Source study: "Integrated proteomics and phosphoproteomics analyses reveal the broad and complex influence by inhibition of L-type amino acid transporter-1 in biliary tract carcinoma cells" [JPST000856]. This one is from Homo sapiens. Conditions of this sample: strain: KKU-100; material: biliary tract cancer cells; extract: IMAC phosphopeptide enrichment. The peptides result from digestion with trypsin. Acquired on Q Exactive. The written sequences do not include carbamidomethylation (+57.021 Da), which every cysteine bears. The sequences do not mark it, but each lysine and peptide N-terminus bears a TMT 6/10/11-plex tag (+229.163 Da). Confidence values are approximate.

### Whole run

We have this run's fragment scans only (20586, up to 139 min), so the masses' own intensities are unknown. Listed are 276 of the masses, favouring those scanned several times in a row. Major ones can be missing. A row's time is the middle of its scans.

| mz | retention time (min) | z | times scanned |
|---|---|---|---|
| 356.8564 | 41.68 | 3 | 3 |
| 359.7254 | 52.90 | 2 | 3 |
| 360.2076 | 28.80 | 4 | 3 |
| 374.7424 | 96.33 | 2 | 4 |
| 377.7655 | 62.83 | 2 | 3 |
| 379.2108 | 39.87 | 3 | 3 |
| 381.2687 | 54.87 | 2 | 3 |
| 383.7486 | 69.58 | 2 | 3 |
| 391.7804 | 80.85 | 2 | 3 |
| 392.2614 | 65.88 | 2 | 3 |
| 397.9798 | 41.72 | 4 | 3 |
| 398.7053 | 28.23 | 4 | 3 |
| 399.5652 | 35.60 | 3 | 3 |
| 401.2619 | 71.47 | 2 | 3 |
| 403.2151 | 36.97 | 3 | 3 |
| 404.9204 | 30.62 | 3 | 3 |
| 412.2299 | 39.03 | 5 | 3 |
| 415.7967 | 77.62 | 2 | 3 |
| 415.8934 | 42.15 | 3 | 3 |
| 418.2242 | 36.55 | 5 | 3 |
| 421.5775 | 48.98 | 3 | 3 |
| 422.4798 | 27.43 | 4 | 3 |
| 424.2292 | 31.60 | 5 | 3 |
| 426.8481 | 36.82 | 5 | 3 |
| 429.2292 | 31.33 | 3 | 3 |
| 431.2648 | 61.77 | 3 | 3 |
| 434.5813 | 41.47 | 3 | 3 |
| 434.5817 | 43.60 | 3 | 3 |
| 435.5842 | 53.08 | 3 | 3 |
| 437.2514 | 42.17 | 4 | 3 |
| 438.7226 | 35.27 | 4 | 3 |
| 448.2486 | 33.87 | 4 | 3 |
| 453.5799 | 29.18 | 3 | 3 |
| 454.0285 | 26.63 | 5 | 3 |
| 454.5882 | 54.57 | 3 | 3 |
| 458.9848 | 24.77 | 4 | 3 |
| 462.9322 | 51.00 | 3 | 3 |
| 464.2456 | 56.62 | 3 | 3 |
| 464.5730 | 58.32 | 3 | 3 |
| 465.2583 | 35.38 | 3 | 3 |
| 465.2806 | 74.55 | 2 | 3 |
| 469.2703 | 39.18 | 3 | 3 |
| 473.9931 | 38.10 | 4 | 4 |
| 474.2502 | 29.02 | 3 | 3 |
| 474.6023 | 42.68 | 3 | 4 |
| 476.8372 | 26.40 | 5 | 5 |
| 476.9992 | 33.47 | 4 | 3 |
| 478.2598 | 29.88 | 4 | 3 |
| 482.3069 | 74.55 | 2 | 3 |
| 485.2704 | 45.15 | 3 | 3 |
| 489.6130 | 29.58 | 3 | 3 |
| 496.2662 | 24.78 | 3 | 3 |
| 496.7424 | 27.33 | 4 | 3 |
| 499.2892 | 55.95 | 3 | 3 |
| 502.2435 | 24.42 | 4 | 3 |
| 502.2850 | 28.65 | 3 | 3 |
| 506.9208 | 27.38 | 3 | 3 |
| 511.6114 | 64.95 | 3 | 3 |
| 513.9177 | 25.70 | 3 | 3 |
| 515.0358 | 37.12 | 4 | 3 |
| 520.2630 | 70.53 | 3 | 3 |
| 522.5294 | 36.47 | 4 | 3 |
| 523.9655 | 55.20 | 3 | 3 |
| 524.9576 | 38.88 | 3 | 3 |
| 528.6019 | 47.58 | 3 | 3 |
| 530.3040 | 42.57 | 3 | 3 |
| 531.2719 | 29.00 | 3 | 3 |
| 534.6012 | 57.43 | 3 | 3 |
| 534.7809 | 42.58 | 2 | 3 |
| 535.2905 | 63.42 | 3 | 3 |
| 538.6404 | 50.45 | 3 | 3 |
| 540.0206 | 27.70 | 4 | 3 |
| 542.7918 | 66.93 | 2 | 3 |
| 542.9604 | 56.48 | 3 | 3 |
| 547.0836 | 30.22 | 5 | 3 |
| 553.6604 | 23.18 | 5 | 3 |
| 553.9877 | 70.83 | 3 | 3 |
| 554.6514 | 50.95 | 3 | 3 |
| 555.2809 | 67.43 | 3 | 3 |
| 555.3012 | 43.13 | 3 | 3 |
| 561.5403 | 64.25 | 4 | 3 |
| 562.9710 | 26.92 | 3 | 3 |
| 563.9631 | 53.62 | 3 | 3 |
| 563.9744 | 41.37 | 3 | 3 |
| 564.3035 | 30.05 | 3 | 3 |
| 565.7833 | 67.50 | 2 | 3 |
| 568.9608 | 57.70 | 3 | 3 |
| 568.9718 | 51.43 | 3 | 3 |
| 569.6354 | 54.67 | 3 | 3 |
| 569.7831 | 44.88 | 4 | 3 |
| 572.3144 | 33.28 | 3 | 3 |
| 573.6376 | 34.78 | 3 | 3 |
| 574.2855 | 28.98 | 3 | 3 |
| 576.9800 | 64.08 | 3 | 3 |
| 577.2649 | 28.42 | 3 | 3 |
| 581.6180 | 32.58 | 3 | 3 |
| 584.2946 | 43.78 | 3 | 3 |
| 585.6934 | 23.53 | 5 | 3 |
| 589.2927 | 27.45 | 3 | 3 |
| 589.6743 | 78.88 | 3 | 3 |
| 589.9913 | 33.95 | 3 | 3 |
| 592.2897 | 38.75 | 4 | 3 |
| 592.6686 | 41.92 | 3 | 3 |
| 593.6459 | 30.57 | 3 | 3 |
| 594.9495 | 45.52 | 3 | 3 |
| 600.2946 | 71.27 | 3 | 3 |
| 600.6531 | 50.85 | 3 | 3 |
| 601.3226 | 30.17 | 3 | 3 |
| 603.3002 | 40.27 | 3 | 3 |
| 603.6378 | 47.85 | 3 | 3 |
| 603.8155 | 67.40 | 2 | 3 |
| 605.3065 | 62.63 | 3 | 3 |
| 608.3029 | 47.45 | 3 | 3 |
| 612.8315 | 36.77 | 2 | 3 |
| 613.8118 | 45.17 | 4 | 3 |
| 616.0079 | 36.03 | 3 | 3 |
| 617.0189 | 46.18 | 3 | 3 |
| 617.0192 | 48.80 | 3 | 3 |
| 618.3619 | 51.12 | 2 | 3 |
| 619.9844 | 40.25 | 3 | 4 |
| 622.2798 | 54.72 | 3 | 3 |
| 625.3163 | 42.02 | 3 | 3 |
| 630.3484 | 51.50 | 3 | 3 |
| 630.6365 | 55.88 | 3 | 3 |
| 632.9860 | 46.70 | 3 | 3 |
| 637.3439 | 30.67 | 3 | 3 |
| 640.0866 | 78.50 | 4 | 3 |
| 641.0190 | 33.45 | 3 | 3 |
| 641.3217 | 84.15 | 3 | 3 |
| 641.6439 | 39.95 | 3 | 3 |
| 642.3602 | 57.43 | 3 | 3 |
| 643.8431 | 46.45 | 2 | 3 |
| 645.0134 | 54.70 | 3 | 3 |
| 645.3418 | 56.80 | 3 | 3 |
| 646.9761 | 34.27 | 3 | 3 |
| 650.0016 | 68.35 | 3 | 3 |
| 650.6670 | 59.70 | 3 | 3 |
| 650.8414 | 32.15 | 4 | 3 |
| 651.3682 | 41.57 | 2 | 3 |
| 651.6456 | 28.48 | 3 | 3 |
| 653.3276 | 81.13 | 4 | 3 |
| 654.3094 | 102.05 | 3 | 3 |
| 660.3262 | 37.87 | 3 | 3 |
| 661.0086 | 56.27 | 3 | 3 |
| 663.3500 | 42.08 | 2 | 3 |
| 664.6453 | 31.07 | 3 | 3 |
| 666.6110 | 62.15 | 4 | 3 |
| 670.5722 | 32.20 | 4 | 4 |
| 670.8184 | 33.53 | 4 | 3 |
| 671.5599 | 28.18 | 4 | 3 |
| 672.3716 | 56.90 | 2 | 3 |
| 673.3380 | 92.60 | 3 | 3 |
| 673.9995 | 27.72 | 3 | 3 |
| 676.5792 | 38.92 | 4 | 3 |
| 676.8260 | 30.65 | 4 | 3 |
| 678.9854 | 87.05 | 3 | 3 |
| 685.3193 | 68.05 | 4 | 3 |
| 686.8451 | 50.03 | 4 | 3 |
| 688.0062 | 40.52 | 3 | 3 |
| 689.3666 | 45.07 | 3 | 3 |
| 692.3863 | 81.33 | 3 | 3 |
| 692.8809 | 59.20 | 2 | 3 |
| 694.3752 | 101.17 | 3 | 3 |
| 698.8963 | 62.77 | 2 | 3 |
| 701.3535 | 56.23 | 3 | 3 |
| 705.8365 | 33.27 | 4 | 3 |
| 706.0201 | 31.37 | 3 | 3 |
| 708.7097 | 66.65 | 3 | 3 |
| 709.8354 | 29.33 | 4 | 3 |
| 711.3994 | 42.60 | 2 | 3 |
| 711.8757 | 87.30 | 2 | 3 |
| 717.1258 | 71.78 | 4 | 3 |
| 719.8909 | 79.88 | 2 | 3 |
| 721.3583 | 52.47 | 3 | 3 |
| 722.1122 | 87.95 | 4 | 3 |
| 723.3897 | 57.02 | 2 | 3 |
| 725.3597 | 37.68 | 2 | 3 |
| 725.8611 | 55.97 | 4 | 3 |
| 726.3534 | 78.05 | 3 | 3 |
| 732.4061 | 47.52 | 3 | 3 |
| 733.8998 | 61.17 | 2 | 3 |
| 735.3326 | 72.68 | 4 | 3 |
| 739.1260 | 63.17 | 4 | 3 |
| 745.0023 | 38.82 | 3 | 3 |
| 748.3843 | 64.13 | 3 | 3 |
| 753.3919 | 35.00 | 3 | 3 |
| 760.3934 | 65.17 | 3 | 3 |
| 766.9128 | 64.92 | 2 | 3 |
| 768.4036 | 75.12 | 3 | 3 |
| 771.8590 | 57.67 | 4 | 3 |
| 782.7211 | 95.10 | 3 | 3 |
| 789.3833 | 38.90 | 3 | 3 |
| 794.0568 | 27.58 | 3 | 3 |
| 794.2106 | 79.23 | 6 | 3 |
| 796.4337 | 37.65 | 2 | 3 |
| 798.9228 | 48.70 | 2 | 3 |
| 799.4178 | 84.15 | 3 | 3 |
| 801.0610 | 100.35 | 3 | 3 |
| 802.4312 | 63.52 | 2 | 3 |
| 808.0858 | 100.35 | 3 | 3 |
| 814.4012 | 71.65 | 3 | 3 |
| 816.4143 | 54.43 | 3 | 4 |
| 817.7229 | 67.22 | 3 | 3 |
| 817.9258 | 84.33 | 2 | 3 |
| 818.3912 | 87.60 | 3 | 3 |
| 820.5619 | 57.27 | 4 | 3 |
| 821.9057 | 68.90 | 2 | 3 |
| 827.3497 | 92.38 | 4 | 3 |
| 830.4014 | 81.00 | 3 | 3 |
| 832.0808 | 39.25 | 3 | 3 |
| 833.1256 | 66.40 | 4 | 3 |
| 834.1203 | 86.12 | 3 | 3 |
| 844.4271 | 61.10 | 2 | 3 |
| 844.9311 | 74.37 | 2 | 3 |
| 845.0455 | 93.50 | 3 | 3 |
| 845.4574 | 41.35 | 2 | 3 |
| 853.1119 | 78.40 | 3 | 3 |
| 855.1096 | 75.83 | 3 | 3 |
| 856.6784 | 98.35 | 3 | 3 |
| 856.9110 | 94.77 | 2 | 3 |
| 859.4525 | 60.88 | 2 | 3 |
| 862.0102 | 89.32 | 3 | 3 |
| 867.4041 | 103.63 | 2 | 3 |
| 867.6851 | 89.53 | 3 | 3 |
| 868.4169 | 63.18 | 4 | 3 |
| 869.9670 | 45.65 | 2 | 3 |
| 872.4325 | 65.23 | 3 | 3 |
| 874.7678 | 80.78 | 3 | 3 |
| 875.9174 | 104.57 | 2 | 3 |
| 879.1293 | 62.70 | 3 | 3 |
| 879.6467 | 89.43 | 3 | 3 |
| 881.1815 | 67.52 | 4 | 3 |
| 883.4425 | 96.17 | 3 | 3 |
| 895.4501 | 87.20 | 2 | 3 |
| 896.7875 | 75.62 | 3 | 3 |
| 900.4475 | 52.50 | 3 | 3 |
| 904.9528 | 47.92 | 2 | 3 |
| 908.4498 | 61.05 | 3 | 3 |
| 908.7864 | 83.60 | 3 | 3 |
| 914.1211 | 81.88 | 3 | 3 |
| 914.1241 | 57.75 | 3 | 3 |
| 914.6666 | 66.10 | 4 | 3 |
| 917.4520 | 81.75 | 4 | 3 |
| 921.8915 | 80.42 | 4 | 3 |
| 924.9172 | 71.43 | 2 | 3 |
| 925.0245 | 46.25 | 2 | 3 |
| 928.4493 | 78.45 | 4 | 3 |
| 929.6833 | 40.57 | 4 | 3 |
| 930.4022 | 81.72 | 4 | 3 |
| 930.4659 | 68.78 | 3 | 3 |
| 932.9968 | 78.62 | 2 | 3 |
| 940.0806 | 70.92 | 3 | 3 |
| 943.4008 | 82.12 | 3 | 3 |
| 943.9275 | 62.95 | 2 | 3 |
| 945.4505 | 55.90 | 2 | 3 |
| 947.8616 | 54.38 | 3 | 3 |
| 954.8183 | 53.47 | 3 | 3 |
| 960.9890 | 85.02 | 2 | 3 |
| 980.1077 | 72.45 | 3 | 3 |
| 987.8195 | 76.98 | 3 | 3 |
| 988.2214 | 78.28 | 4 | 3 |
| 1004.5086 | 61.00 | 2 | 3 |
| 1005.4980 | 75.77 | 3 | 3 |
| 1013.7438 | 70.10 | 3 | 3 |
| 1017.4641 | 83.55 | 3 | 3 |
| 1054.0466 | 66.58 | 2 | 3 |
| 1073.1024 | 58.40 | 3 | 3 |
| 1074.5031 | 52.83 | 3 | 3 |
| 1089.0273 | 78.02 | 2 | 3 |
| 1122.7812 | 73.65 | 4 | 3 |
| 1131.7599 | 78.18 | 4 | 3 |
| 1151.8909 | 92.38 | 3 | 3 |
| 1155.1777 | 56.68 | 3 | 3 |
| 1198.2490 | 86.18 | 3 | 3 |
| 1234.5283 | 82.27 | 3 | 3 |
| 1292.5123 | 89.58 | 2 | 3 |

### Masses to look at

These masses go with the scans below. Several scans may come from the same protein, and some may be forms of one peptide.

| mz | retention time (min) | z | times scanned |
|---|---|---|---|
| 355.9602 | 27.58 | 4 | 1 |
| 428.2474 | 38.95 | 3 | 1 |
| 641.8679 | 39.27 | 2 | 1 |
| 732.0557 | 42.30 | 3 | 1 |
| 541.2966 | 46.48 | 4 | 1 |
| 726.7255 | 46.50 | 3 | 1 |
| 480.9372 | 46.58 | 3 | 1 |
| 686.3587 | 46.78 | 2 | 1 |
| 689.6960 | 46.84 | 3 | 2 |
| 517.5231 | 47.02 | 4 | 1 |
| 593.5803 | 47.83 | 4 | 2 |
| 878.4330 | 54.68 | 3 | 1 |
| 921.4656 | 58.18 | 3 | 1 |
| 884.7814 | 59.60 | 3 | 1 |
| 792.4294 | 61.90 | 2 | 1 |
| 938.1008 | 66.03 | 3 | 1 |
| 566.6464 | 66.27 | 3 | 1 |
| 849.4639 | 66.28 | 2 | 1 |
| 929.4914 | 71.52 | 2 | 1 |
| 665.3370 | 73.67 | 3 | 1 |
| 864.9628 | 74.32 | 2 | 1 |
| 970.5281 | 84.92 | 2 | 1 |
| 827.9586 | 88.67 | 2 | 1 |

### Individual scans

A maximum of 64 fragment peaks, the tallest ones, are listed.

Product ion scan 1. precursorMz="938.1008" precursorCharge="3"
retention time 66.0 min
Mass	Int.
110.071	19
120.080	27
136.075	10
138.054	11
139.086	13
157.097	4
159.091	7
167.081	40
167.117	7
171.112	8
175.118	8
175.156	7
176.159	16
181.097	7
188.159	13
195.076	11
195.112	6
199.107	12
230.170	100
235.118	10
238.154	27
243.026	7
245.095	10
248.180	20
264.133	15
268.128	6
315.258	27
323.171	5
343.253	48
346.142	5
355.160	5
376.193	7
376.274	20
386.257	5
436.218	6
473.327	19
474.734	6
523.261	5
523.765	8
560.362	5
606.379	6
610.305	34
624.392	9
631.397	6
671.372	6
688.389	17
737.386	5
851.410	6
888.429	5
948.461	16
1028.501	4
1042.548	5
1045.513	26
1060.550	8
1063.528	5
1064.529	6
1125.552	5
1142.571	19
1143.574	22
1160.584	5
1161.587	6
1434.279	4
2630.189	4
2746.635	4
Sequence: IPM[Oxidation]TPTSSFVS[Phospho]PPPPTAS[Phospho]PHSNR as its M+2 isotope
Confidence: moderate, 70%
Lower-ranked matches: IPM[Oxidation]TPTSSFVS[Phospho]PPPPT[Phospho]ASPHSNR as its M+2 isotope - very weak, 10%; other - very weak, 20%
Explained peaks, taking the likeliest candidate: 175.118: y(1) +R, 376.193: y(3) +SN, 610.305: y(5) +PH, 343.253: b(1) +I, 688.389: b(4) +PM[Oxidation]T, 1060.550: b(8), 851.410: y(8)-H3PO4, 948.461: y(9)-H3PO4, 474.734: y(9)-H3PO4^2+, 1045.513: y(10)-H3PO4, 523.261: y(10)-H3PO4^2+, 1142.571: y(11)-H3PO4, 624.392: b(4)-CH4SO, 1042.548: b(8)-H2O, 315.258: a(1), 346.142: internal PM[Oxidation]T, 110.071: Imm-H, 120.080: Imm-F, 230.170: tag ion, 523.765: y(10)-H3PO4^2+ isotope, 1143.574: y(11)-H3PO4 isotope

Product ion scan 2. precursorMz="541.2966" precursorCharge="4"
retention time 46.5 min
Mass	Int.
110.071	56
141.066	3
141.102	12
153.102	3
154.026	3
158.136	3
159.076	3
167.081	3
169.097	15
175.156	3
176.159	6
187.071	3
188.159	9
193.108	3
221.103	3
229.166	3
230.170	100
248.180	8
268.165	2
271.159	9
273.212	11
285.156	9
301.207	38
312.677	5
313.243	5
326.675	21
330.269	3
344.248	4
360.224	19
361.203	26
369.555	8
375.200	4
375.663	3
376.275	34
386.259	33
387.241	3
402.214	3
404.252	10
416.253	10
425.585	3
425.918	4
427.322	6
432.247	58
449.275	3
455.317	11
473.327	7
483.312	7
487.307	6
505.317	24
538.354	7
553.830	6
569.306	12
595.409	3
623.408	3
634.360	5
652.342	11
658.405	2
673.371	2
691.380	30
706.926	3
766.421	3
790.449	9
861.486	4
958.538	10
Sequence: AMHT[Phospho]PKPAVGEEK
Confidence: very strong, 99%
Explained peaks: 376.275: y(1) +K, 505.317: y(2) +E, 634.360: y(3) +E, 691.380: y(4) +G, 790.449: y(5) +V, 861.486: y(6) +A, 958.538: y(7) +P, 658.405: y(8)^2+ +K, 706.926: y(9)^2+ +P, 301.207: b(1) +A, 432.247: b(2) +M, 569.306: b(3) +H, 285.156: b(3)^2+, 375.663: b(4)^2+ +T[Phospho], 402.214: b(6)^3+ +PK, 487.307: y(2)-H2O, 673.371: y(4)-H2O, 652.342: b(4)-H3PO4, 326.675: b(4)-H3PO4^2+, 375.200: b(5)-H3PO4^2+, 553.830: b(6)-H3PO4^2+, 273.212: a(1), 404.252: a(2), 141.102: internal PA-CO, 159.076: internal GE-CO, 169.097: internal PA, 187.071: internal GE, 268.165: internal PAV, 427.322: internal PK-CO, 455.317: internal PK, 623.408: internal PKPA, 110.071: Imm-H, 230.170: tag ion

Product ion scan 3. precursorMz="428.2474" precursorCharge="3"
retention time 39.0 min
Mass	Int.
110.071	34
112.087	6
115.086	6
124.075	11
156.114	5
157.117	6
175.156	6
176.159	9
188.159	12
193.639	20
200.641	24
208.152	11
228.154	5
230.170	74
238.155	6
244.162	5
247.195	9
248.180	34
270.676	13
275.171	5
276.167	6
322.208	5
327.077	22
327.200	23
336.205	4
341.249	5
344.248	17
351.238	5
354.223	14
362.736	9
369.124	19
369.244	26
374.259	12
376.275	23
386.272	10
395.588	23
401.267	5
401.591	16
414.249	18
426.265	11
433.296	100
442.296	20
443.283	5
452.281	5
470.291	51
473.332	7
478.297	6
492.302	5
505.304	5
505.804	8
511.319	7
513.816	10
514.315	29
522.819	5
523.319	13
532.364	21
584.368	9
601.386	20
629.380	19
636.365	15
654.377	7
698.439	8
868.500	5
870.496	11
Sequence: RTPS[Phospho]VGK
Confidence: strong, 95%
Explained peaks: 376.275: y(1) +K, 433.296: y(2) +G, 532.364: y(3) +V, 386.272: b(1) +R, 193.639: b(1)^2+, 244.162: b(2)^2+ +T, 584.368: b(3) +P, 601.386: y(4)-H3PO4, 698.439: y(5)-H3PO4, 470.291: b(2)-NH3, 327.200: b(4)-H3PO4^2+, 395.588: p-H3PO4^3+, 112.087: Imm-R-NH3, 230.170: tag ion

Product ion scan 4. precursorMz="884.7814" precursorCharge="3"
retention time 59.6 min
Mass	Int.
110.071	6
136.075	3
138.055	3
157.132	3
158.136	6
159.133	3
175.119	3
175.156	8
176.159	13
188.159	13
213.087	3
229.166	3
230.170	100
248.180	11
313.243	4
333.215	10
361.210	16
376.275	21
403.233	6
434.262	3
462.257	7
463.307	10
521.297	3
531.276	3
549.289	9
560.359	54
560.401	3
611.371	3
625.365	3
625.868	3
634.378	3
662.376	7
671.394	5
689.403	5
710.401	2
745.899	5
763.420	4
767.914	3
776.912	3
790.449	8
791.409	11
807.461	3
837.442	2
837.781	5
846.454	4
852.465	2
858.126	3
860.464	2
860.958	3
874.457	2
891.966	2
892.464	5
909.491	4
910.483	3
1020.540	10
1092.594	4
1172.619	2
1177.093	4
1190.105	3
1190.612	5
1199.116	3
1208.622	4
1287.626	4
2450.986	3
Sequence: MTSLETKTS[Phospho]DTETEPSK
Confidence: weak, 60%
Lower-ranked matches: MTSLETKT[Phospho]SDTETEPSK - weak, 40%
Explained peaks, taking the likeliest candidate: 376.275: y(1) +K, 463.307: y(2) +S, 560.359: y(3) +P, 689.403: y(4) +E, 790.449: y(5) +T, 1020.540: y(7) +TE, 361.210: b(1) +M, 462.257: b(2) +T, 549.289: b(3) +S, 662.376: b(4) +L, 791.409: b(5) +E, 892.464: b(6) +T, 625.365: b(7)^2+ +K, 671.394: y(4)-H2O, 531.276: b(3)-H2O, 874.457: b(6)-H2O, 710.401: b(9)-H3PO4^2+, 767.914: b(10)-H3PO4^2+, 333.215: a(1), 434.262: a(2), 521.297: a(3), 634.378: a(4), 763.420: a(5), 230.170: tag ion, 625.868: b(7)^2+ isotope

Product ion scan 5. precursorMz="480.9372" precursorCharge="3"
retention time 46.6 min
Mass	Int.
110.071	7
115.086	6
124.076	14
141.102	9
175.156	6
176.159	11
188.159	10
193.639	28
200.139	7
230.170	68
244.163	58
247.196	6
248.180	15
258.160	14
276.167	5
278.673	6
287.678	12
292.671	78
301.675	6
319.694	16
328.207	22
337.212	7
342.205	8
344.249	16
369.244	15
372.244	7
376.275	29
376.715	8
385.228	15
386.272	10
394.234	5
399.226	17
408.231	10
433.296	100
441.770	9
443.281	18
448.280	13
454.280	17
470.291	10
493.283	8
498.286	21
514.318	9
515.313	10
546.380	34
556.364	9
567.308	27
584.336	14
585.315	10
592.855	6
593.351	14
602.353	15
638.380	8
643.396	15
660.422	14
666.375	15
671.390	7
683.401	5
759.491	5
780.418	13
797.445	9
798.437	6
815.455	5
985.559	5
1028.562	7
Sequence: RES[Phospho]VNLGK
Confidence: very strong, 99%
Explained peaks: 376.275: y(1) +K, 433.296: y(2) +G, 546.380: y(3) +L, 660.422: y(4) +N, 759.491: y(5) +V, 386.272: b(1) +R, 193.639: b(1)^2+, 515.313: b(2) +E, 258.160: b(2)^2+, 643.396: y(4)-NH3, 498.286: b(2)-NH3, 584.336: b(3)-H3PO4, 292.671: b(3)-H3PO4^2+, 683.401: b(4)-H3PO4, 342.205: b(4)-H3PO4^2+, 797.445: b(5)-H3PO4, 399.226: b(5)-H3PO4^2+, 448.280: p-H3PO4^3+, 230.170: tag ion

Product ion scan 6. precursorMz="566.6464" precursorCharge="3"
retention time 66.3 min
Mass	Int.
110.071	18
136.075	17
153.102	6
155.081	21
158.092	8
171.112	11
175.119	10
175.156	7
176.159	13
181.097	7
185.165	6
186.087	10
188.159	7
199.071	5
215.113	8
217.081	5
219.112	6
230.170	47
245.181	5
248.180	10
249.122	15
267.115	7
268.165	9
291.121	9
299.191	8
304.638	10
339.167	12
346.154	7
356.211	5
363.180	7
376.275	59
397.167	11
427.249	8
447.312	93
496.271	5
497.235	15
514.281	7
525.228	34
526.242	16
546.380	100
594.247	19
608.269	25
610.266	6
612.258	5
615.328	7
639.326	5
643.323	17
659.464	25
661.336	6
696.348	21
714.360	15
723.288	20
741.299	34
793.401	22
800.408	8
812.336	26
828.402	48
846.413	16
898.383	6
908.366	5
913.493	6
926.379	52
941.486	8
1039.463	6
Sequence: S[Phospho]GASEANLIVAK
Confidence: very strong, 99%
Explained peaks: 376.275: y(1) +K, 447.312: y(2) +A, 546.380: y(3) +V, 659.464: y(4) +I, 397.167: b(1) +S[Phospho], 525.228: b(3) +GA, 612.258: b(4) +S, 741.299: b(5) +E, 812.336: b(6) +A, 926.379: b(7) +N, 1039.463: b(8) +L, 356.211: b(2)-H3PO4, 427.249: b(3)-H3PO4, 514.281: b(4)-H3PO4, 594.247: b(4)-H2O, 643.323: b(5)-H3PO4, 723.288: b(5)-H2O, 714.360: b(6)-H3PO4, 828.402: b(7)-H3PO4, 908.366: b(7)-H2O, 941.486: b(8)-H3PO4, 497.235: a(3), 898.383: a(7), 158.092: internal AN-CO, 171.112: internal VA, 186.087: internal AN, 199.071: internal SE-H2O, 217.081: internal SE, 230.170: tag ion

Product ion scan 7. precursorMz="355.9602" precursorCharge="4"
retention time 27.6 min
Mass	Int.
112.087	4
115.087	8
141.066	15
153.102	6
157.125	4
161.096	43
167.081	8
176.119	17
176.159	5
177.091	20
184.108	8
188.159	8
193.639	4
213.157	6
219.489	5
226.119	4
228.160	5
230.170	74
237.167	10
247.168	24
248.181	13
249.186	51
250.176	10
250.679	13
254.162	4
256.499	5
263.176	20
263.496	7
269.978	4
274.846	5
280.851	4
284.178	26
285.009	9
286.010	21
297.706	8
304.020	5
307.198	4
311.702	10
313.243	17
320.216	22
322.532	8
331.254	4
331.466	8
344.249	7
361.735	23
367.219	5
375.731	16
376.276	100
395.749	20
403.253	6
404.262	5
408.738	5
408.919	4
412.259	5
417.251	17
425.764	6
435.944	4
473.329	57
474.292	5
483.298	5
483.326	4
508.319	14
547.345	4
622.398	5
Sequence: RRPQT[Phospho]PK
Confidence: very strong, 99%
Explained peaks: 376.276: y(1) +K, 473.329: y(2) +P, 237.167: y(2)^2+, 193.639: b(1)^2+ +R, 320.216: b(3)^2+ +RP, 256.499: b(4)^3+ +Q, 263.176: b(2)-NH3^2+, 622.398: b(3)-NH3, 311.702: b(3)-NH3^2+, 375.731: b(4)-NH3^2+, 425.764: b(5)-H3PO4^2+, 474.292: b(6)-H3PO4^2+, 331.466: p-H3PO4^4+, 112.087: Imm-R-NH3, 230.170: tag ion

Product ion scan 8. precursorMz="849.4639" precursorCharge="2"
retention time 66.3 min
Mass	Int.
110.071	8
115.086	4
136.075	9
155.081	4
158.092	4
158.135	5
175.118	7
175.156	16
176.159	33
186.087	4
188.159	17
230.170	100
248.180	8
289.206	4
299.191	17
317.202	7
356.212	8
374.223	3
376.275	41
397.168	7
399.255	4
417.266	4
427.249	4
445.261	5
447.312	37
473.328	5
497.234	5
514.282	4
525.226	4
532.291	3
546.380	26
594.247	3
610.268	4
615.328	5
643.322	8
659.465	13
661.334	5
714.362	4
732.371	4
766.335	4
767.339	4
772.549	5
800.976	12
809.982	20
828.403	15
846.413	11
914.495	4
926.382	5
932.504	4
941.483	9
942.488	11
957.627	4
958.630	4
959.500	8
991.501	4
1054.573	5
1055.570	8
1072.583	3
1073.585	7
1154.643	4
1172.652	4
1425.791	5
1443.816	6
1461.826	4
The same neutral mass as scan 6, at another charge and at about the same time. The peaks in common include that scan's b(1), b(3), b(7), y(1), y(2), y(3) and y(4).
Sequence: S[Phospho]GASEANLIVAK
Confidence: strong, 90%
Lower-ranked matches: SGAS[Phospho]EANLIVAK - very weak, 10%
Explained peaks, taking the likeliest candidate: 376.275: y(1) +K, 447.312: y(2) +A, 546.380: y(3) +V, 659.465: y(4) +I, 772.549: y(5) +L, 957.627: y(7) +AN, 397.168: b(1) +S[Phospho], 525.226: b(3) +GA, 926.382: b(7), 356.212: b(2)-H3PO4, 427.249: b(3)-H3PO4, 514.282: b(4)-H3PO4, 594.247: b(4)-H2O, 643.322: b(5)-H3PO4, 714.362: b(6)-H3PO4, 828.403: b(7)-H3PO4, 941.483: b(8)-H3PO4, 1054.573: b(9)-H3PO4, 497.234: a(3), 230.170: tag ion

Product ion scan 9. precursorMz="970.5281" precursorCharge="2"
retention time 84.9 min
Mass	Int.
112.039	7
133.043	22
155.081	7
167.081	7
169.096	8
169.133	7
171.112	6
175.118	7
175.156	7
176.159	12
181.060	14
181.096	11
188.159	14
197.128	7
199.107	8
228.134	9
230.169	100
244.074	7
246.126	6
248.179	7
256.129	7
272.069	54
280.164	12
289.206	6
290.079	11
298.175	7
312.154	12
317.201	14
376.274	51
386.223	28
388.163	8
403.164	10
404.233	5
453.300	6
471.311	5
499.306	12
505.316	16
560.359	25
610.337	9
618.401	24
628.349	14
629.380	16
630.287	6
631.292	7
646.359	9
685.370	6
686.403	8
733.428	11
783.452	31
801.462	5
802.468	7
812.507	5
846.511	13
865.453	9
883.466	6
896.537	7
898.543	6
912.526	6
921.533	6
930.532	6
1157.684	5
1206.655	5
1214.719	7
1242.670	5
Sequence: SS[Phospho]LEGPTILDIEK
Confidence: strong, 95%
Explained peaks: 376.274: y(1) +K, 505.316: y(2) +E, 618.401: y(3) +I, 733.428: y(4) +D, 846.511: y(5) +L, 1157.684: y(8) +PTI, 1214.719: y(9) +G, 317.201: b(1) +S, 386.223: b(2)-H3PO4, 499.306: b(3)-H3PO4, 628.349: b(4)-H3PO4, 685.370: b(5)-H3PO4, 883.466: b(7)-H3PO4, 289.206: a(1), 921.533: p-H3PO4^2+, 256.129: internal GPT, 230.169: tag ion

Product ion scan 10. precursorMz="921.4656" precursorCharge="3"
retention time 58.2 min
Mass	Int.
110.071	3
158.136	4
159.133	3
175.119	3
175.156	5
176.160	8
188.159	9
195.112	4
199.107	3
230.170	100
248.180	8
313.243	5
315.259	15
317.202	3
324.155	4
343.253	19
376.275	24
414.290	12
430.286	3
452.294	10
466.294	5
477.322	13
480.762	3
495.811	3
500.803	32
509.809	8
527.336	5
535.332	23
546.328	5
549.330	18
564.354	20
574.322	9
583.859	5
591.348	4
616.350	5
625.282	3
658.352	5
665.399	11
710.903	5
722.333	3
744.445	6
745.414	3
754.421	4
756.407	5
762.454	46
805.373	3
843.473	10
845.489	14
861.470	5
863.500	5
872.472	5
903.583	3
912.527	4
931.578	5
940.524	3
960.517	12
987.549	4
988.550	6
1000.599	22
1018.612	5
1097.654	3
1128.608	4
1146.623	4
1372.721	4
Sequence: IACKS[Phospho]PPPESVDT[Phospho]PTSTK
Confidence: very strong, 99%
Explained peaks: 376.275: y(1) +K, 477.322: y(2) +T, 564.354: y(3) +S, 665.399: y(4) +T, 762.454: y(5) +P, 343.253: b(1) +I, 414.290: b(2) +A, 574.322: b(3) +C, 931.578: b(4) +K, 466.294: b(4)^2+, 744.445: y(5)-H2O, 845.489: y(6)-H3PO4, 960.517: y(7)-H3PO4, 480.762: y(7)-H3PO4^2+, 1146.623: y(9)-H3PO4, 1000.599: b(5)-H3PO4, 500.803: b(5)-H3PO4^2+, 1097.654: b(6)-H3PO4, 549.330: b(6)-H3PO4^2+, 710.903: b(9)-H3PO4^2+, 754.421: b(10)-H3PO4^2+, 861.470: b(12)-H3PO4^2+, 315.259: a(1), 546.328: a(3), 903.583: a(4), 195.112: internal PP, 199.107: internal PT, 324.155: internal PPE, 625.282: internal PPESVD, 230.170: tag ion

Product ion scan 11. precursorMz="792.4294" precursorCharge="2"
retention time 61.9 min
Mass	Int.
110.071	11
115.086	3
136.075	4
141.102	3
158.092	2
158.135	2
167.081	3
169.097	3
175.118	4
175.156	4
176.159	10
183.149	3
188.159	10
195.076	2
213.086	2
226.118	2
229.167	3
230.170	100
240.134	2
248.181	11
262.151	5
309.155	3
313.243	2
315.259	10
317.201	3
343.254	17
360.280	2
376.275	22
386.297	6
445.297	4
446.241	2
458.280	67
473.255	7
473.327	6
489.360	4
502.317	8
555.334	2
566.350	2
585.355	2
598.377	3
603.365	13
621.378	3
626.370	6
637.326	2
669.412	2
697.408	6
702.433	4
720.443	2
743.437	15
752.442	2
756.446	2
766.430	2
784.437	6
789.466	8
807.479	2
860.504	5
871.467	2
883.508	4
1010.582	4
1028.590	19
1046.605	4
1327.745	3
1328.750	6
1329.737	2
Sequence: LDPAASVTGS[Phospho]K
Confidence: strong, 95%
Lower-ranked matches: LDPAASVT[Phospho]GSK - very weak, 5%
Explained peaks, taking the likeliest candidate: 376.275: y(1) +K, 343.254: b(1) +L, 458.280: b(2) +D, 555.334: b(3) +P, 626.370: b(4) +A, 697.408: b(5) +A, 784.437: b(6) +S, 883.508: b(7) +V, 445.297: y(2)-H3PO4, 502.317: y(3)-H3PO4, 603.365: y(4)-H3PO4, 702.433: y(5)-H3PO4, 789.466: y(6)-H3PO4, 860.504: y(7)-H3PO4, 1028.590: y(9)-H3PO4, 766.430: b(6)-H2O, 315.259: a(1), 598.377: a(4), 669.412: a(5), 756.446: a(6), 743.437: p-H3PO4^2+, 141.102: internal PA-CO, 169.097: internal PA, 213.086: internal DP, 240.134: internal PAA, 230.170: tag ion

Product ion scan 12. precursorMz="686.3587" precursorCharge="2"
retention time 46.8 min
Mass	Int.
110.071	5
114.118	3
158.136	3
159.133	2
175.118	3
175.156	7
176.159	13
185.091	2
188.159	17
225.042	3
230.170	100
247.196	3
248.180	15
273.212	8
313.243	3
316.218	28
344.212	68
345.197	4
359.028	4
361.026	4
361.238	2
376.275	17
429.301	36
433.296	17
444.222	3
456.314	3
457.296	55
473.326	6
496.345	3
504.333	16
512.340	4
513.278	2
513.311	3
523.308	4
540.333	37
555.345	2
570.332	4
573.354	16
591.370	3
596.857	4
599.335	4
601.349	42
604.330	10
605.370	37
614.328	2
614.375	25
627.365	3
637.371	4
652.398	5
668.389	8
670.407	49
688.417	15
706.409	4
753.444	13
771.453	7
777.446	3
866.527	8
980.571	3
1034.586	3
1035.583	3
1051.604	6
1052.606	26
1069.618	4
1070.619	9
Sequence: NLM[Oxidation]PS[Phospho]AGK
Confidence: very strong, 99%
Explained peaks: 376.275: y(1) +K, 433.296: y(2) +G, 504.333: y(3) +A, 344.212: b(1) +N, 457.296: b(2) +L, 604.330: b(3) +M[Oxidation], 573.354: y(4)-H3PO4, 670.407: y(5)-H3PO4, 540.333: b(3)-CH4SO, 316.218: a(1), 429.301: a(2), 637.371: p-H3PO4^2+, 230.170: tag ion

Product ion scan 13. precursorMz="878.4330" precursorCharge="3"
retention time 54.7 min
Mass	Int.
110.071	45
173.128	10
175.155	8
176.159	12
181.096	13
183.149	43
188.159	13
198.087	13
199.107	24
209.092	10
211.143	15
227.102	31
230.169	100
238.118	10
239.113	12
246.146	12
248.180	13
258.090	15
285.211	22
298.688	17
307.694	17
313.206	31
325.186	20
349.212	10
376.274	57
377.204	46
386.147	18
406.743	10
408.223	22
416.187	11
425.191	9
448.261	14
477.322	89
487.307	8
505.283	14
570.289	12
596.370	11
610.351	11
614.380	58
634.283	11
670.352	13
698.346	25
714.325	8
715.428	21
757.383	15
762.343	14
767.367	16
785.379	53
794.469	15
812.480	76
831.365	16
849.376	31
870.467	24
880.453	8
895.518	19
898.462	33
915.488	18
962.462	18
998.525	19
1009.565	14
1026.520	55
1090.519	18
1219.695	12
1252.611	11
Sequence: M[Oxidation]PCQSLQPEPINT[Phospho]PTHTK
Confidence: very strong, 99%
Explained peaks: 376.274: y(1) +K, 477.322: y(2) +T, 614.380: y(3) +H, 307.694: y(3)^2+, 715.428: y(4) +T, 812.480: y(5) +P, 406.743: y(5)^2+, 377.204: b(1) +M[Oxidation], 634.283: b(3) +PC, 762.343: b(4) +Q, 849.376: b(5) +S, 962.462: b(6) +L, 1090.519: b(7) +Q, 596.370: y(3)-H2O, 298.688: y(3)-H2O^2+, 794.469: y(5)-H2O, 895.518: y(6)-H3PO4, 448.261: y(6)-H3PO4^2+, 1009.565: y(7)-H3PO4, 505.283: y(7)-H3PO4^2+, 1219.695: y(9)-H3PO4, 610.351: y(9)-H3PO4^2+, 570.289: b(3)-CH4SO, 698.346: b(4)-CH4SO, 785.379: b(5)-CH4SO, 831.365: b(5)-H2O, 898.462: b(6)-CH4SO, 1026.520: b(7)-CH4SO, 1252.611: b(9)-CH4SO, 349.212: a(1), 181.096: internal PT-H2O, 183.149: internal PI-CO, 199.107: internal PT, 209.092: internal PE-H2O, 211.143: internal PI, 227.102: internal PE, 239.113: internal TH, 258.090: internal PC, 325.186: internal PIN, 386.147: internal PCQ, 714.325: internal PCQSLQ, 110.071: Imm-H, 230.169: tag ion

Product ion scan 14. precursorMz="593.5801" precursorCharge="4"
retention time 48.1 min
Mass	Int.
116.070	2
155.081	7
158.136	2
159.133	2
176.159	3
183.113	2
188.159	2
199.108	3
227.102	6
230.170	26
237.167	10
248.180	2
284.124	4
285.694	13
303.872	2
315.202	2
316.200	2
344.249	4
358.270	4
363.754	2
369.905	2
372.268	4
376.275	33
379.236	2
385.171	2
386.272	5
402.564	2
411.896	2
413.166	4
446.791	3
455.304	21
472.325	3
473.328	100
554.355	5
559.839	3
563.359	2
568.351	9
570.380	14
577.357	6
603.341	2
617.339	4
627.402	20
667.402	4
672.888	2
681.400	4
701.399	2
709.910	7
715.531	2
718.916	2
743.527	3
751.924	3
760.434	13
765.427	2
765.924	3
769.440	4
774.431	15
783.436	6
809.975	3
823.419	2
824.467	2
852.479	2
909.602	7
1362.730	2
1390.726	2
Sequence: RKPS[Phospho]PEPEGEVGPPK
Confidence: very strong, 99%
Explained peaks: 376.275: y(1) +K, 473.328: y(2) +P, 237.167: y(2)^2+, 570.380: y(3) +P, 285.694: y(3)^2+, 627.402: y(4) +G, 386.272: b(1) +R, 743.527: b(2) +K, 372.268: b(2)^2+, 617.339: b(6)^2+, 411.896: b(6)^3+, 823.419: b(10)^2+, 363.754: b(2)-NH3^2+, 909.602: b(4)-H3PO4, 455.304: b(4)-H3PO4^2+, 568.351: b(6)-H3PO4^2+, 681.400: b(8)-H3PO4^2+, 709.910: b(9)-H3PO4^2+, 774.431: b(10)-H3PO4^2+, 852.479: b(12)-H3PO4^2+, 715.531: a(2), 155.081: internal GP, 199.108: internal PE-CO, 227.102: internal PE, 284.124: internal PEG, 413.166: internal EPEG, 230.170: tag ion

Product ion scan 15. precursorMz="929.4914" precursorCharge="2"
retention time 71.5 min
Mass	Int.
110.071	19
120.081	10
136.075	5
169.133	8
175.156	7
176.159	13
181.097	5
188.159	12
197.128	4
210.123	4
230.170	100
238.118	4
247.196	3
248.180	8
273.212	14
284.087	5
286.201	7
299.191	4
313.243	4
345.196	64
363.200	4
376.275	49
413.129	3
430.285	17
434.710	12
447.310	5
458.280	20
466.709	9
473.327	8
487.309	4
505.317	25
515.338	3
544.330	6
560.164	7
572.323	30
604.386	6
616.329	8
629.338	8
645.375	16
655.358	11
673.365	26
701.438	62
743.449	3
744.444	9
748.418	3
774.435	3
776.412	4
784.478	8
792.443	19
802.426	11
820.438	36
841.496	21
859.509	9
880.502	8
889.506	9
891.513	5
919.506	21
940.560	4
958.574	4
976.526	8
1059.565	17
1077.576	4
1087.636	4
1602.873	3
Sequence: DINTFVGT[Phospho]PVEK
Confidence: very strong, 99%
Explained peaks: 376.275: y(1) +K, 505.317: y(2) +E, 604.386: y(3) +V, 701.438: y(4) +P, 345.196: b(1) +D, 458.280: b(2) +I, 572.323: b(3) +N, 673.365: b(4) +T, 820.438: b(5) +F, 919.506: b(6) +V, 976.526: b(7) +G, 487.309: y(2)-H2O, 784.478: y(5)-H3PO4, 841.496: y(6)-H3PO4, 940.560: y(7)-H3PO4, 1087.636: y(8)-H3PO4, 655.358: b(4)-H2O, 802.426: b(5)-H2O, 1059.565: b(8)-H3PO4, 430.285: a(2), 544.330: a(3), 645.375: a(4), 792.443: a(5), 891.513: a(6), 880.502: p-H3PO4^2+, 169.133: internal PV-CO, 197.128: internal PV, 120.081: Imm-F, 230.170: tag ion

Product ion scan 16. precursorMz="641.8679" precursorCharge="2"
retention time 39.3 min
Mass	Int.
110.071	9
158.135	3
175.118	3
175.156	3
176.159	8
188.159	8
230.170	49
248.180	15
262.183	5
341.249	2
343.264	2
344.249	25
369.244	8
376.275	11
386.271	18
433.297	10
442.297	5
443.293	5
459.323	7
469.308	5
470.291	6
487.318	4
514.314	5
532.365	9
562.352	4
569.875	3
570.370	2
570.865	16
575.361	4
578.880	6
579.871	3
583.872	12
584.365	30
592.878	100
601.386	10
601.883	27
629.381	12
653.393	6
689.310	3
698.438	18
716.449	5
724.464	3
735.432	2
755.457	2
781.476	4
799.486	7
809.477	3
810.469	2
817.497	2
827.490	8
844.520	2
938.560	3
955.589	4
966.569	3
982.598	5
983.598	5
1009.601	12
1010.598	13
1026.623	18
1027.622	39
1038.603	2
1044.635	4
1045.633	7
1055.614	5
Same neutral mass as scan 3, at another charge and at about the same time. The peaks in common include that scan's b(1), b(3), y(1), y(2) and y(3).
Sequence: RTPS[Phospho]VGK
Confidence: very strong, 98%
Explained peaks: 376.275: y(1) +K, 433.297: y(2) +G, 532.365: y(3) +V, 386.271: b(1) +R, 487.318: b(2) +T, 584.365: b(3) +P, 601.386: y(4)-H3PO4, 698.438: y(5)-H3PO4, 799.486: y(6)-H3PO4, 469.308: b(2)-H2O, 470.291: b(2)-NH3, 653.393: b(4)-H3PO4, 809.477: b(6)-H3PO4, 459.323: a(2), 592.878: p-H3PO4^2+, 230.170: tag ion

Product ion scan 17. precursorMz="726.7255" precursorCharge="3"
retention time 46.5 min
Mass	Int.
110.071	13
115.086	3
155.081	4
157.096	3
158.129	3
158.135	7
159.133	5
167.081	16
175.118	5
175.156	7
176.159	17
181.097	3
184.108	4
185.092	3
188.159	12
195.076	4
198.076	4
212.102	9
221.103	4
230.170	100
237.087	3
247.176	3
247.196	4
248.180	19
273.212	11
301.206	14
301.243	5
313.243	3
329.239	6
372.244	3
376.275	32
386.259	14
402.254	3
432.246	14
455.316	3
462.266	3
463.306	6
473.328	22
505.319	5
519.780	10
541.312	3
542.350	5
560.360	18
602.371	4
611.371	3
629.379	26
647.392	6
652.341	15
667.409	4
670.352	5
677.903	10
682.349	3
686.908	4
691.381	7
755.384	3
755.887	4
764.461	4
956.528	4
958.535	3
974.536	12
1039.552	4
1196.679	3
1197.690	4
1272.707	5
Sequence: AMHT[Phospho]PKPSVGEEK
Confidence: moderate, 65%
Lower-ranked matches: AMHTPKPS[Phospho]VGEEK - very weak, 35%
Explained peaks, taking the likeliest candidate: 376.275: y(1) +K, 505.319: y(2) +E, 691.381: y(4) +GE, 974.536: y(7) +PSV, 301.206: b(1) +A, 432.246: b(2) +M, 956.528: y(7)-H2O, 652.341: b(4)-H3PO4, 273.212: a(1), 541.312: a(3), 542.350: internal KPS, 110.071: Imm-H, 230.170: tag ion

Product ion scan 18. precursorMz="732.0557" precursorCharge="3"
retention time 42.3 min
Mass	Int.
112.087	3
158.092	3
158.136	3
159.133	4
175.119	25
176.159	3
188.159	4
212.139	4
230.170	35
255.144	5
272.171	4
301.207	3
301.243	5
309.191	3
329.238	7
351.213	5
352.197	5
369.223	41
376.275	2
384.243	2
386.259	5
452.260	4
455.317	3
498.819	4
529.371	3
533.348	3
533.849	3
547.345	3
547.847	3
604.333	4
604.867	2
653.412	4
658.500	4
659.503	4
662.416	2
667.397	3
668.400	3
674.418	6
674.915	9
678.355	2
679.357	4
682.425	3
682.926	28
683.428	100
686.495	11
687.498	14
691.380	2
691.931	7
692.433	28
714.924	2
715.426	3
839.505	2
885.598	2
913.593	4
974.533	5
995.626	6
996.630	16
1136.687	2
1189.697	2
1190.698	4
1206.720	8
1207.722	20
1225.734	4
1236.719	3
Sequence: AM[Oxidation]HT[Phospho]PKPSVGEEK
Confidence: strong, 90%
Explained peaks: 376.275: y(1) +K, 691.380: y(4) +GEE, 974.533: y(7) +PSV, 714.924: y(9)^2+ +PK, 301.207: b(1) +A, 384.243: b(2)-CH4SO, 230.170: tag ion, 715.426: y(9)^2+ isotope

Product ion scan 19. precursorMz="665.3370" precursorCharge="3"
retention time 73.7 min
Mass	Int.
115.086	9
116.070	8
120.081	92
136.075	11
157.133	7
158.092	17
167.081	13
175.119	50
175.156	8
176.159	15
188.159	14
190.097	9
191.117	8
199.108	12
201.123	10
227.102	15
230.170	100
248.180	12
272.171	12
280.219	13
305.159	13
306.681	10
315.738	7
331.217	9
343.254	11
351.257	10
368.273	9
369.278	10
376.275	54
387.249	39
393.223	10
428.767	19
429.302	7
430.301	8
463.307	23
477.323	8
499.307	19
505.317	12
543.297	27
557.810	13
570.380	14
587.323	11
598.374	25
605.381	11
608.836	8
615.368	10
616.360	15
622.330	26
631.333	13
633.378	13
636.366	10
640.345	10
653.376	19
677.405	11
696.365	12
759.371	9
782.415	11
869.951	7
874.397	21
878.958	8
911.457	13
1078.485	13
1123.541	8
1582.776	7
Sequence: KADT[Phospho]EEEFLAFR
Confidence: very strong, 99%
Explained peaks: 175.119: y(1) +R, 393.223: y(3) +AF, 653.376: y(5) +FL, 782.415: y(6) +E, 911.457: y(7) +E, 387.249: b(3)^2+ +KAD, 158.092: y(1)-NH3, 305.159: y(2)-NH3, 1123.541: y(9)-H3PO4, 428.767: b(4)-H3PO4^2+, 557.810: b(6)-H3PO4^2+, 622.330: b(7)-H3PO4^2+, 120.081: Imm-F, 230.170: tag ion

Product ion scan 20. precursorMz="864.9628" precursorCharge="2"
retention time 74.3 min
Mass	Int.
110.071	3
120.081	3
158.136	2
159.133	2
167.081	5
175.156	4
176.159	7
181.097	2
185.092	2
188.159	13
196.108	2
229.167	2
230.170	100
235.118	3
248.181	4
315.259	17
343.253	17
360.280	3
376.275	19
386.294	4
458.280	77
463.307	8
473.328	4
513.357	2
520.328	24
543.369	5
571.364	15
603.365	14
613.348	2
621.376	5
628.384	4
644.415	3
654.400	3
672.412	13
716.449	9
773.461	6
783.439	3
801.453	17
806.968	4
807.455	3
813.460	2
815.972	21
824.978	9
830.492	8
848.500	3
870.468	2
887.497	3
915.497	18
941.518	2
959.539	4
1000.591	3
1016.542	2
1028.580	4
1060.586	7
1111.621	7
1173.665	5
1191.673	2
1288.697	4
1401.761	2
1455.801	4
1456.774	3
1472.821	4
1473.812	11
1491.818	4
Sequence: LDLTENLT[Phospho]GSK
Confidence: very strong, 99%
Explained peaks: 376.275: y(1) +K, 463.307: y(2) +S, 520.328: y(3) +G, 343.253: b(1) +L, 458.280: b(2) +D, 571.364: b(3) +L, 672.412: b(4) +T, 801.453: b(5) +E, 915.497: b(6) +N, 1028.580: b(7) +L, 603.365: y(4)-H3PO4, 716.449: y(5)-H3PO4, 830.492: y(6)-H3PO4, 959.539: y(7)-H3PO4, 1060.586: y(8)-H3PO4, 1173.665: y(9)-H3PO4, 1288.697: y(10)-H3PO4, 654.400: b(4)-H2O, 783.439: b(5)-H2O, 1111.621: b(8)-H3PO4, 315.259: a(1), 543.369: a(3), 644.415: a(4), 773.461: a(5), 887.497: a(6), 1000.591: a(7), 815.972: p-H3PO4^2+, 230.170: tag ion

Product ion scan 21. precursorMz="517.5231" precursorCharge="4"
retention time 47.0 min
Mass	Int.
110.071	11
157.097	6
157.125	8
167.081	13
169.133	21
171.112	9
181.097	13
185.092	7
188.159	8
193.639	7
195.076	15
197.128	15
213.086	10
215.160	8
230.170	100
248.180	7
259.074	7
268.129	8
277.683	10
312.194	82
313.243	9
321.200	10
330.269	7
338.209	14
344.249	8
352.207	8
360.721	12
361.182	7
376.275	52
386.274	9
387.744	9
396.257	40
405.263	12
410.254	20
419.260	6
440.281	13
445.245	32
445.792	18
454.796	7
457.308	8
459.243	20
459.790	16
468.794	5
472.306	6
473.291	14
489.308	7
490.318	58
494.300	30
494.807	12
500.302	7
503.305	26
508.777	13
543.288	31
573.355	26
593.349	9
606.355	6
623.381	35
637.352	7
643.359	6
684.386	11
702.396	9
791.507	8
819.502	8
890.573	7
Sequence: RAPS[Phospho]PVVSPTEM[Oxidation]NK
Confidence: very strong, 99%
Explained peaks: 376.275: y(1) +K, 490.318: y(2) +N, 637.352: y(3) +M[Oxidation], 386.274: b(1) +R, 193.639: b(1)^2+, 457.308: b(2) +A, 277.683: b(3)^2+ +P, 361.182: b(4)^2+ +S[Phospho], 459.243: b(6)^2+ +PV, 508.777: b(7)^2+ +V, 472.306: y(2)-H2O, 473.291: y(2)-NH3, 573.355: y(3)-CH4SO, 702.396: y(4)-CH4SO, 440.281: b(2)-NH3, 623.381: b(4)-H3PO4, 312.194: b(4)-H3PO4^2+, 360.721: b(5)-H3PO4^2+, 819.502: b(6)-H3PO4, 410.254: b(6)-H3PO4^2+, 459.790: b(7)-H3PO4^2+, 503.305: b(8)-H3PO4^2+, 543.288: b(8)-H2O^2+, 157.097: internal SP-CO, 167.081: internal SP-H2O, 169.133: internal PV-CO, 185.092: internal SP, 197.128: internal PV, 230.170: tag ion

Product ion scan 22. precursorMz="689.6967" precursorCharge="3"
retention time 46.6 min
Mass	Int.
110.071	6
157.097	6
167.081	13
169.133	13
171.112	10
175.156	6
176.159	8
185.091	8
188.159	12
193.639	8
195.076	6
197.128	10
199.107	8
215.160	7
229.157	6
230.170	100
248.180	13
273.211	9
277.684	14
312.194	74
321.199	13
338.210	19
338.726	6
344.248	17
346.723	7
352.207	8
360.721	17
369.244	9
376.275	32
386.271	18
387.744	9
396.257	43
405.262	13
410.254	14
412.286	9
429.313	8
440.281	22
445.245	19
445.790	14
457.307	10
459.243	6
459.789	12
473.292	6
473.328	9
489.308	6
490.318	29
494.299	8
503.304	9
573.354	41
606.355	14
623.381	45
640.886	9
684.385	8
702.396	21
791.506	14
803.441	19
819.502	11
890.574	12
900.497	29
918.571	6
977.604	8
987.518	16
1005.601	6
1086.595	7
Same neutral mass as scan 21, in a different charge state and at about the same time. Shared peaks include that scan's b(1), b(1)^2+, b(2), b(3)^2+, b(6)^2+, y(1) and y(2).
Sequence: RAPS[Phospho]PVVSPTEM[Oxidation]NK
Confidence: very strong, 99%
Explained peaks: 376.275: y(1) +K, 490.318: y(2) +N, 386.271: b(1) +R, 193.639: b(1)^2+, 457.307: b(2) +A, 229.157: b(2)^2+, 277.684: b(3)^2+ +P, 459.243: b(6)^2+ +S[Phospho]PV, 473.292: y(2)-NH3, 573.354: y(3)-CH4SO, 702.396: y(4)-CH4SO, 803.441: y(5)-CH4SO, 900.497: y(6)-CH4SO, 1086.595: y(8)-CH4SO, 440.281: b(2)-NH3, 623.381: b(4)-H3PO4, 312.194: b(4)-H3PO4^2+, 360.721: b(5)-H3PO4^2+, 819.502: b(6)-H3PO4, 410.254: b(6)-H3PO4^2+, 918.571: b(7)-H3PO4, 459.789: b(7)-H3PO4^2+, 1005.601: b(8)-H3PO4, 503.304: b(8)-H3PO4^2+, 429.313: a(2), 230.170: tag ion

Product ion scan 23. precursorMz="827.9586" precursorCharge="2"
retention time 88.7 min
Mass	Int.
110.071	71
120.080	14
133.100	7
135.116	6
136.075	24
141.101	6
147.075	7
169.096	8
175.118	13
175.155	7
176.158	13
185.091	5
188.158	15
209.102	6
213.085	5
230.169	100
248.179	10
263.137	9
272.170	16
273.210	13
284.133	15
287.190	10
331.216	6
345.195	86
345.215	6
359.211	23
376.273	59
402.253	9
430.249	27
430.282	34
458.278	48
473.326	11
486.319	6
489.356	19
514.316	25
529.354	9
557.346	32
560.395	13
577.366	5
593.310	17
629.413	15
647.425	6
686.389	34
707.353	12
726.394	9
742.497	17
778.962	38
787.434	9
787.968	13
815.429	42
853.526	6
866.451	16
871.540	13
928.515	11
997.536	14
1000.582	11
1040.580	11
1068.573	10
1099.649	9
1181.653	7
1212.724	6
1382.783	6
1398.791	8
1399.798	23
Sequence: DIVEELS[Phospho]ALK
Confidence: very strong, 99%
Explained peaks: 376.273: y(1) +K, 489.356: y(2) +L, 560.395: y(3) +A, 345.195: b(1) +D, 458.278: b(2) +I, 557.346: b(3) +V, 686.389: b(4) +E, 815.429: b(5) +E, 928.515: b(6) +L, 629.413: y(4)-H3PO4, 742.497: y(5)-H3PO4, 871.540: y(6)-H3PO4, 1000.582: y(7)-H3PO4, 1099.649: y(8)-H3PO4, 1212.724: y(9)-H3PO4, 997.536: b(7)-H3PO4, 1068.573: b(8)-H3PO4, 1181.653: b(9)-H3PO4, 430.282: a(2), 529.354: a(3), 787.434: a(5), 778.962: p-H3PO4^2+, 230.169: tag ion

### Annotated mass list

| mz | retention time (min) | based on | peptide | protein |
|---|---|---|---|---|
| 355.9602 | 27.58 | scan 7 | RRPQT[Phospho]PK | MKI67 |
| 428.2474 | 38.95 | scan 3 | RTPS[Phospho]VGK | MKI67 |
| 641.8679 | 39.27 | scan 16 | RTPS[Phospho]VGK | MKI67 |
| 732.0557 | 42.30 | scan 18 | AM[Oxidation]HT[Phospho]PKPSVGEEK | MKI67 |
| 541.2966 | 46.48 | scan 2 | AMHT[Phospho]PKPAVGEEK | MKI67 |
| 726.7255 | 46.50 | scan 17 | AMHT[Phospho]PKPSVGEEK (site uncertain) | MKI67 |
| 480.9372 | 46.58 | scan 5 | RES[Phospho]VNLGK | MKI67 |
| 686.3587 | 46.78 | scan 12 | NLM[Oxidation]PS[Phospho]AGK | MKI67 |
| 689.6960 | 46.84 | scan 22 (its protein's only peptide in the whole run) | RAPS[Phospho]PVVSPTEM[Oxidation]NK | SHANK2 (rests on one peptide) |
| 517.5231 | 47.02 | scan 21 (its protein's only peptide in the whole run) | RAPS[Phospho]PVVSPTEM[Oxidation]NK | SHANK2 (rests on one peptide) |
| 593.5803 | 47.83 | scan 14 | RKPS[Phospho]PEPEGEVGPPK | IRF2BP2 |
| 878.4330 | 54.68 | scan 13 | M[Oxidation]PCQSLQPEPINT[Phospho]PTHTK | MKI67 |
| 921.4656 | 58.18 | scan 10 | IACKS[Phospho]PPPESVDT[Phospho]PTSTK | MKI67 |
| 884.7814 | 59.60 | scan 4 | MTSLETKTS[Phospho]DTETEPSK (site uncertain) | MKI67 |
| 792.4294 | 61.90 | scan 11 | LDPAASVTGS[Phospho]K (site uncertain) | MKI67 |
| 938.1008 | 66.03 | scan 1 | IPM[Oxidation]TPTSSFVS[Phospho]PPPPTAS[Phospho]PHSNR as its M+2 isotope (uncertain) | IRF2BP2, if the peptide is right |
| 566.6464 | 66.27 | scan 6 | S[Phospho]GASEANLIVAK | MKI67 |
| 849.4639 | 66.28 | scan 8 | S[Phospho]GASEANLIVAK (site uncertain) | MKI67 |
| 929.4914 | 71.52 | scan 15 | DINTFVGT[Phospho]PVEK | MKI67 |
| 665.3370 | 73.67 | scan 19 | KADT[Phospho]EEEFLAFR | MKI67 |
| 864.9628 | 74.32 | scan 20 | LDLTENLT[Phospho]GSK | MKI67 |
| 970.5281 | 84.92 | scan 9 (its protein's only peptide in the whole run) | SS[Phospho]LEGPTILDIEK | CYFIP1 (rests on one peptide) |
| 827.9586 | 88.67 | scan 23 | DIVEELS[Phospho]ALK | MKI67 |

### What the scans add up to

- Scans 2, 3, 4, 5, 6, 7, 8, 10, 11, 12, 13, 15, 16, 17, 18, 19, 20 and 23: 15 peptides of Proliferation marker protein Ki-67 (MKI67, P46013). These scans cover residues 372-379, 648-659, 851-867, 1005-1022, 1127-1144, 1287-1307, 1320-1337, 1442-1452, 1761-1772, 1781-1793, 1916-1927, 2129-2138 and 2258-2264 of its 3256 residues.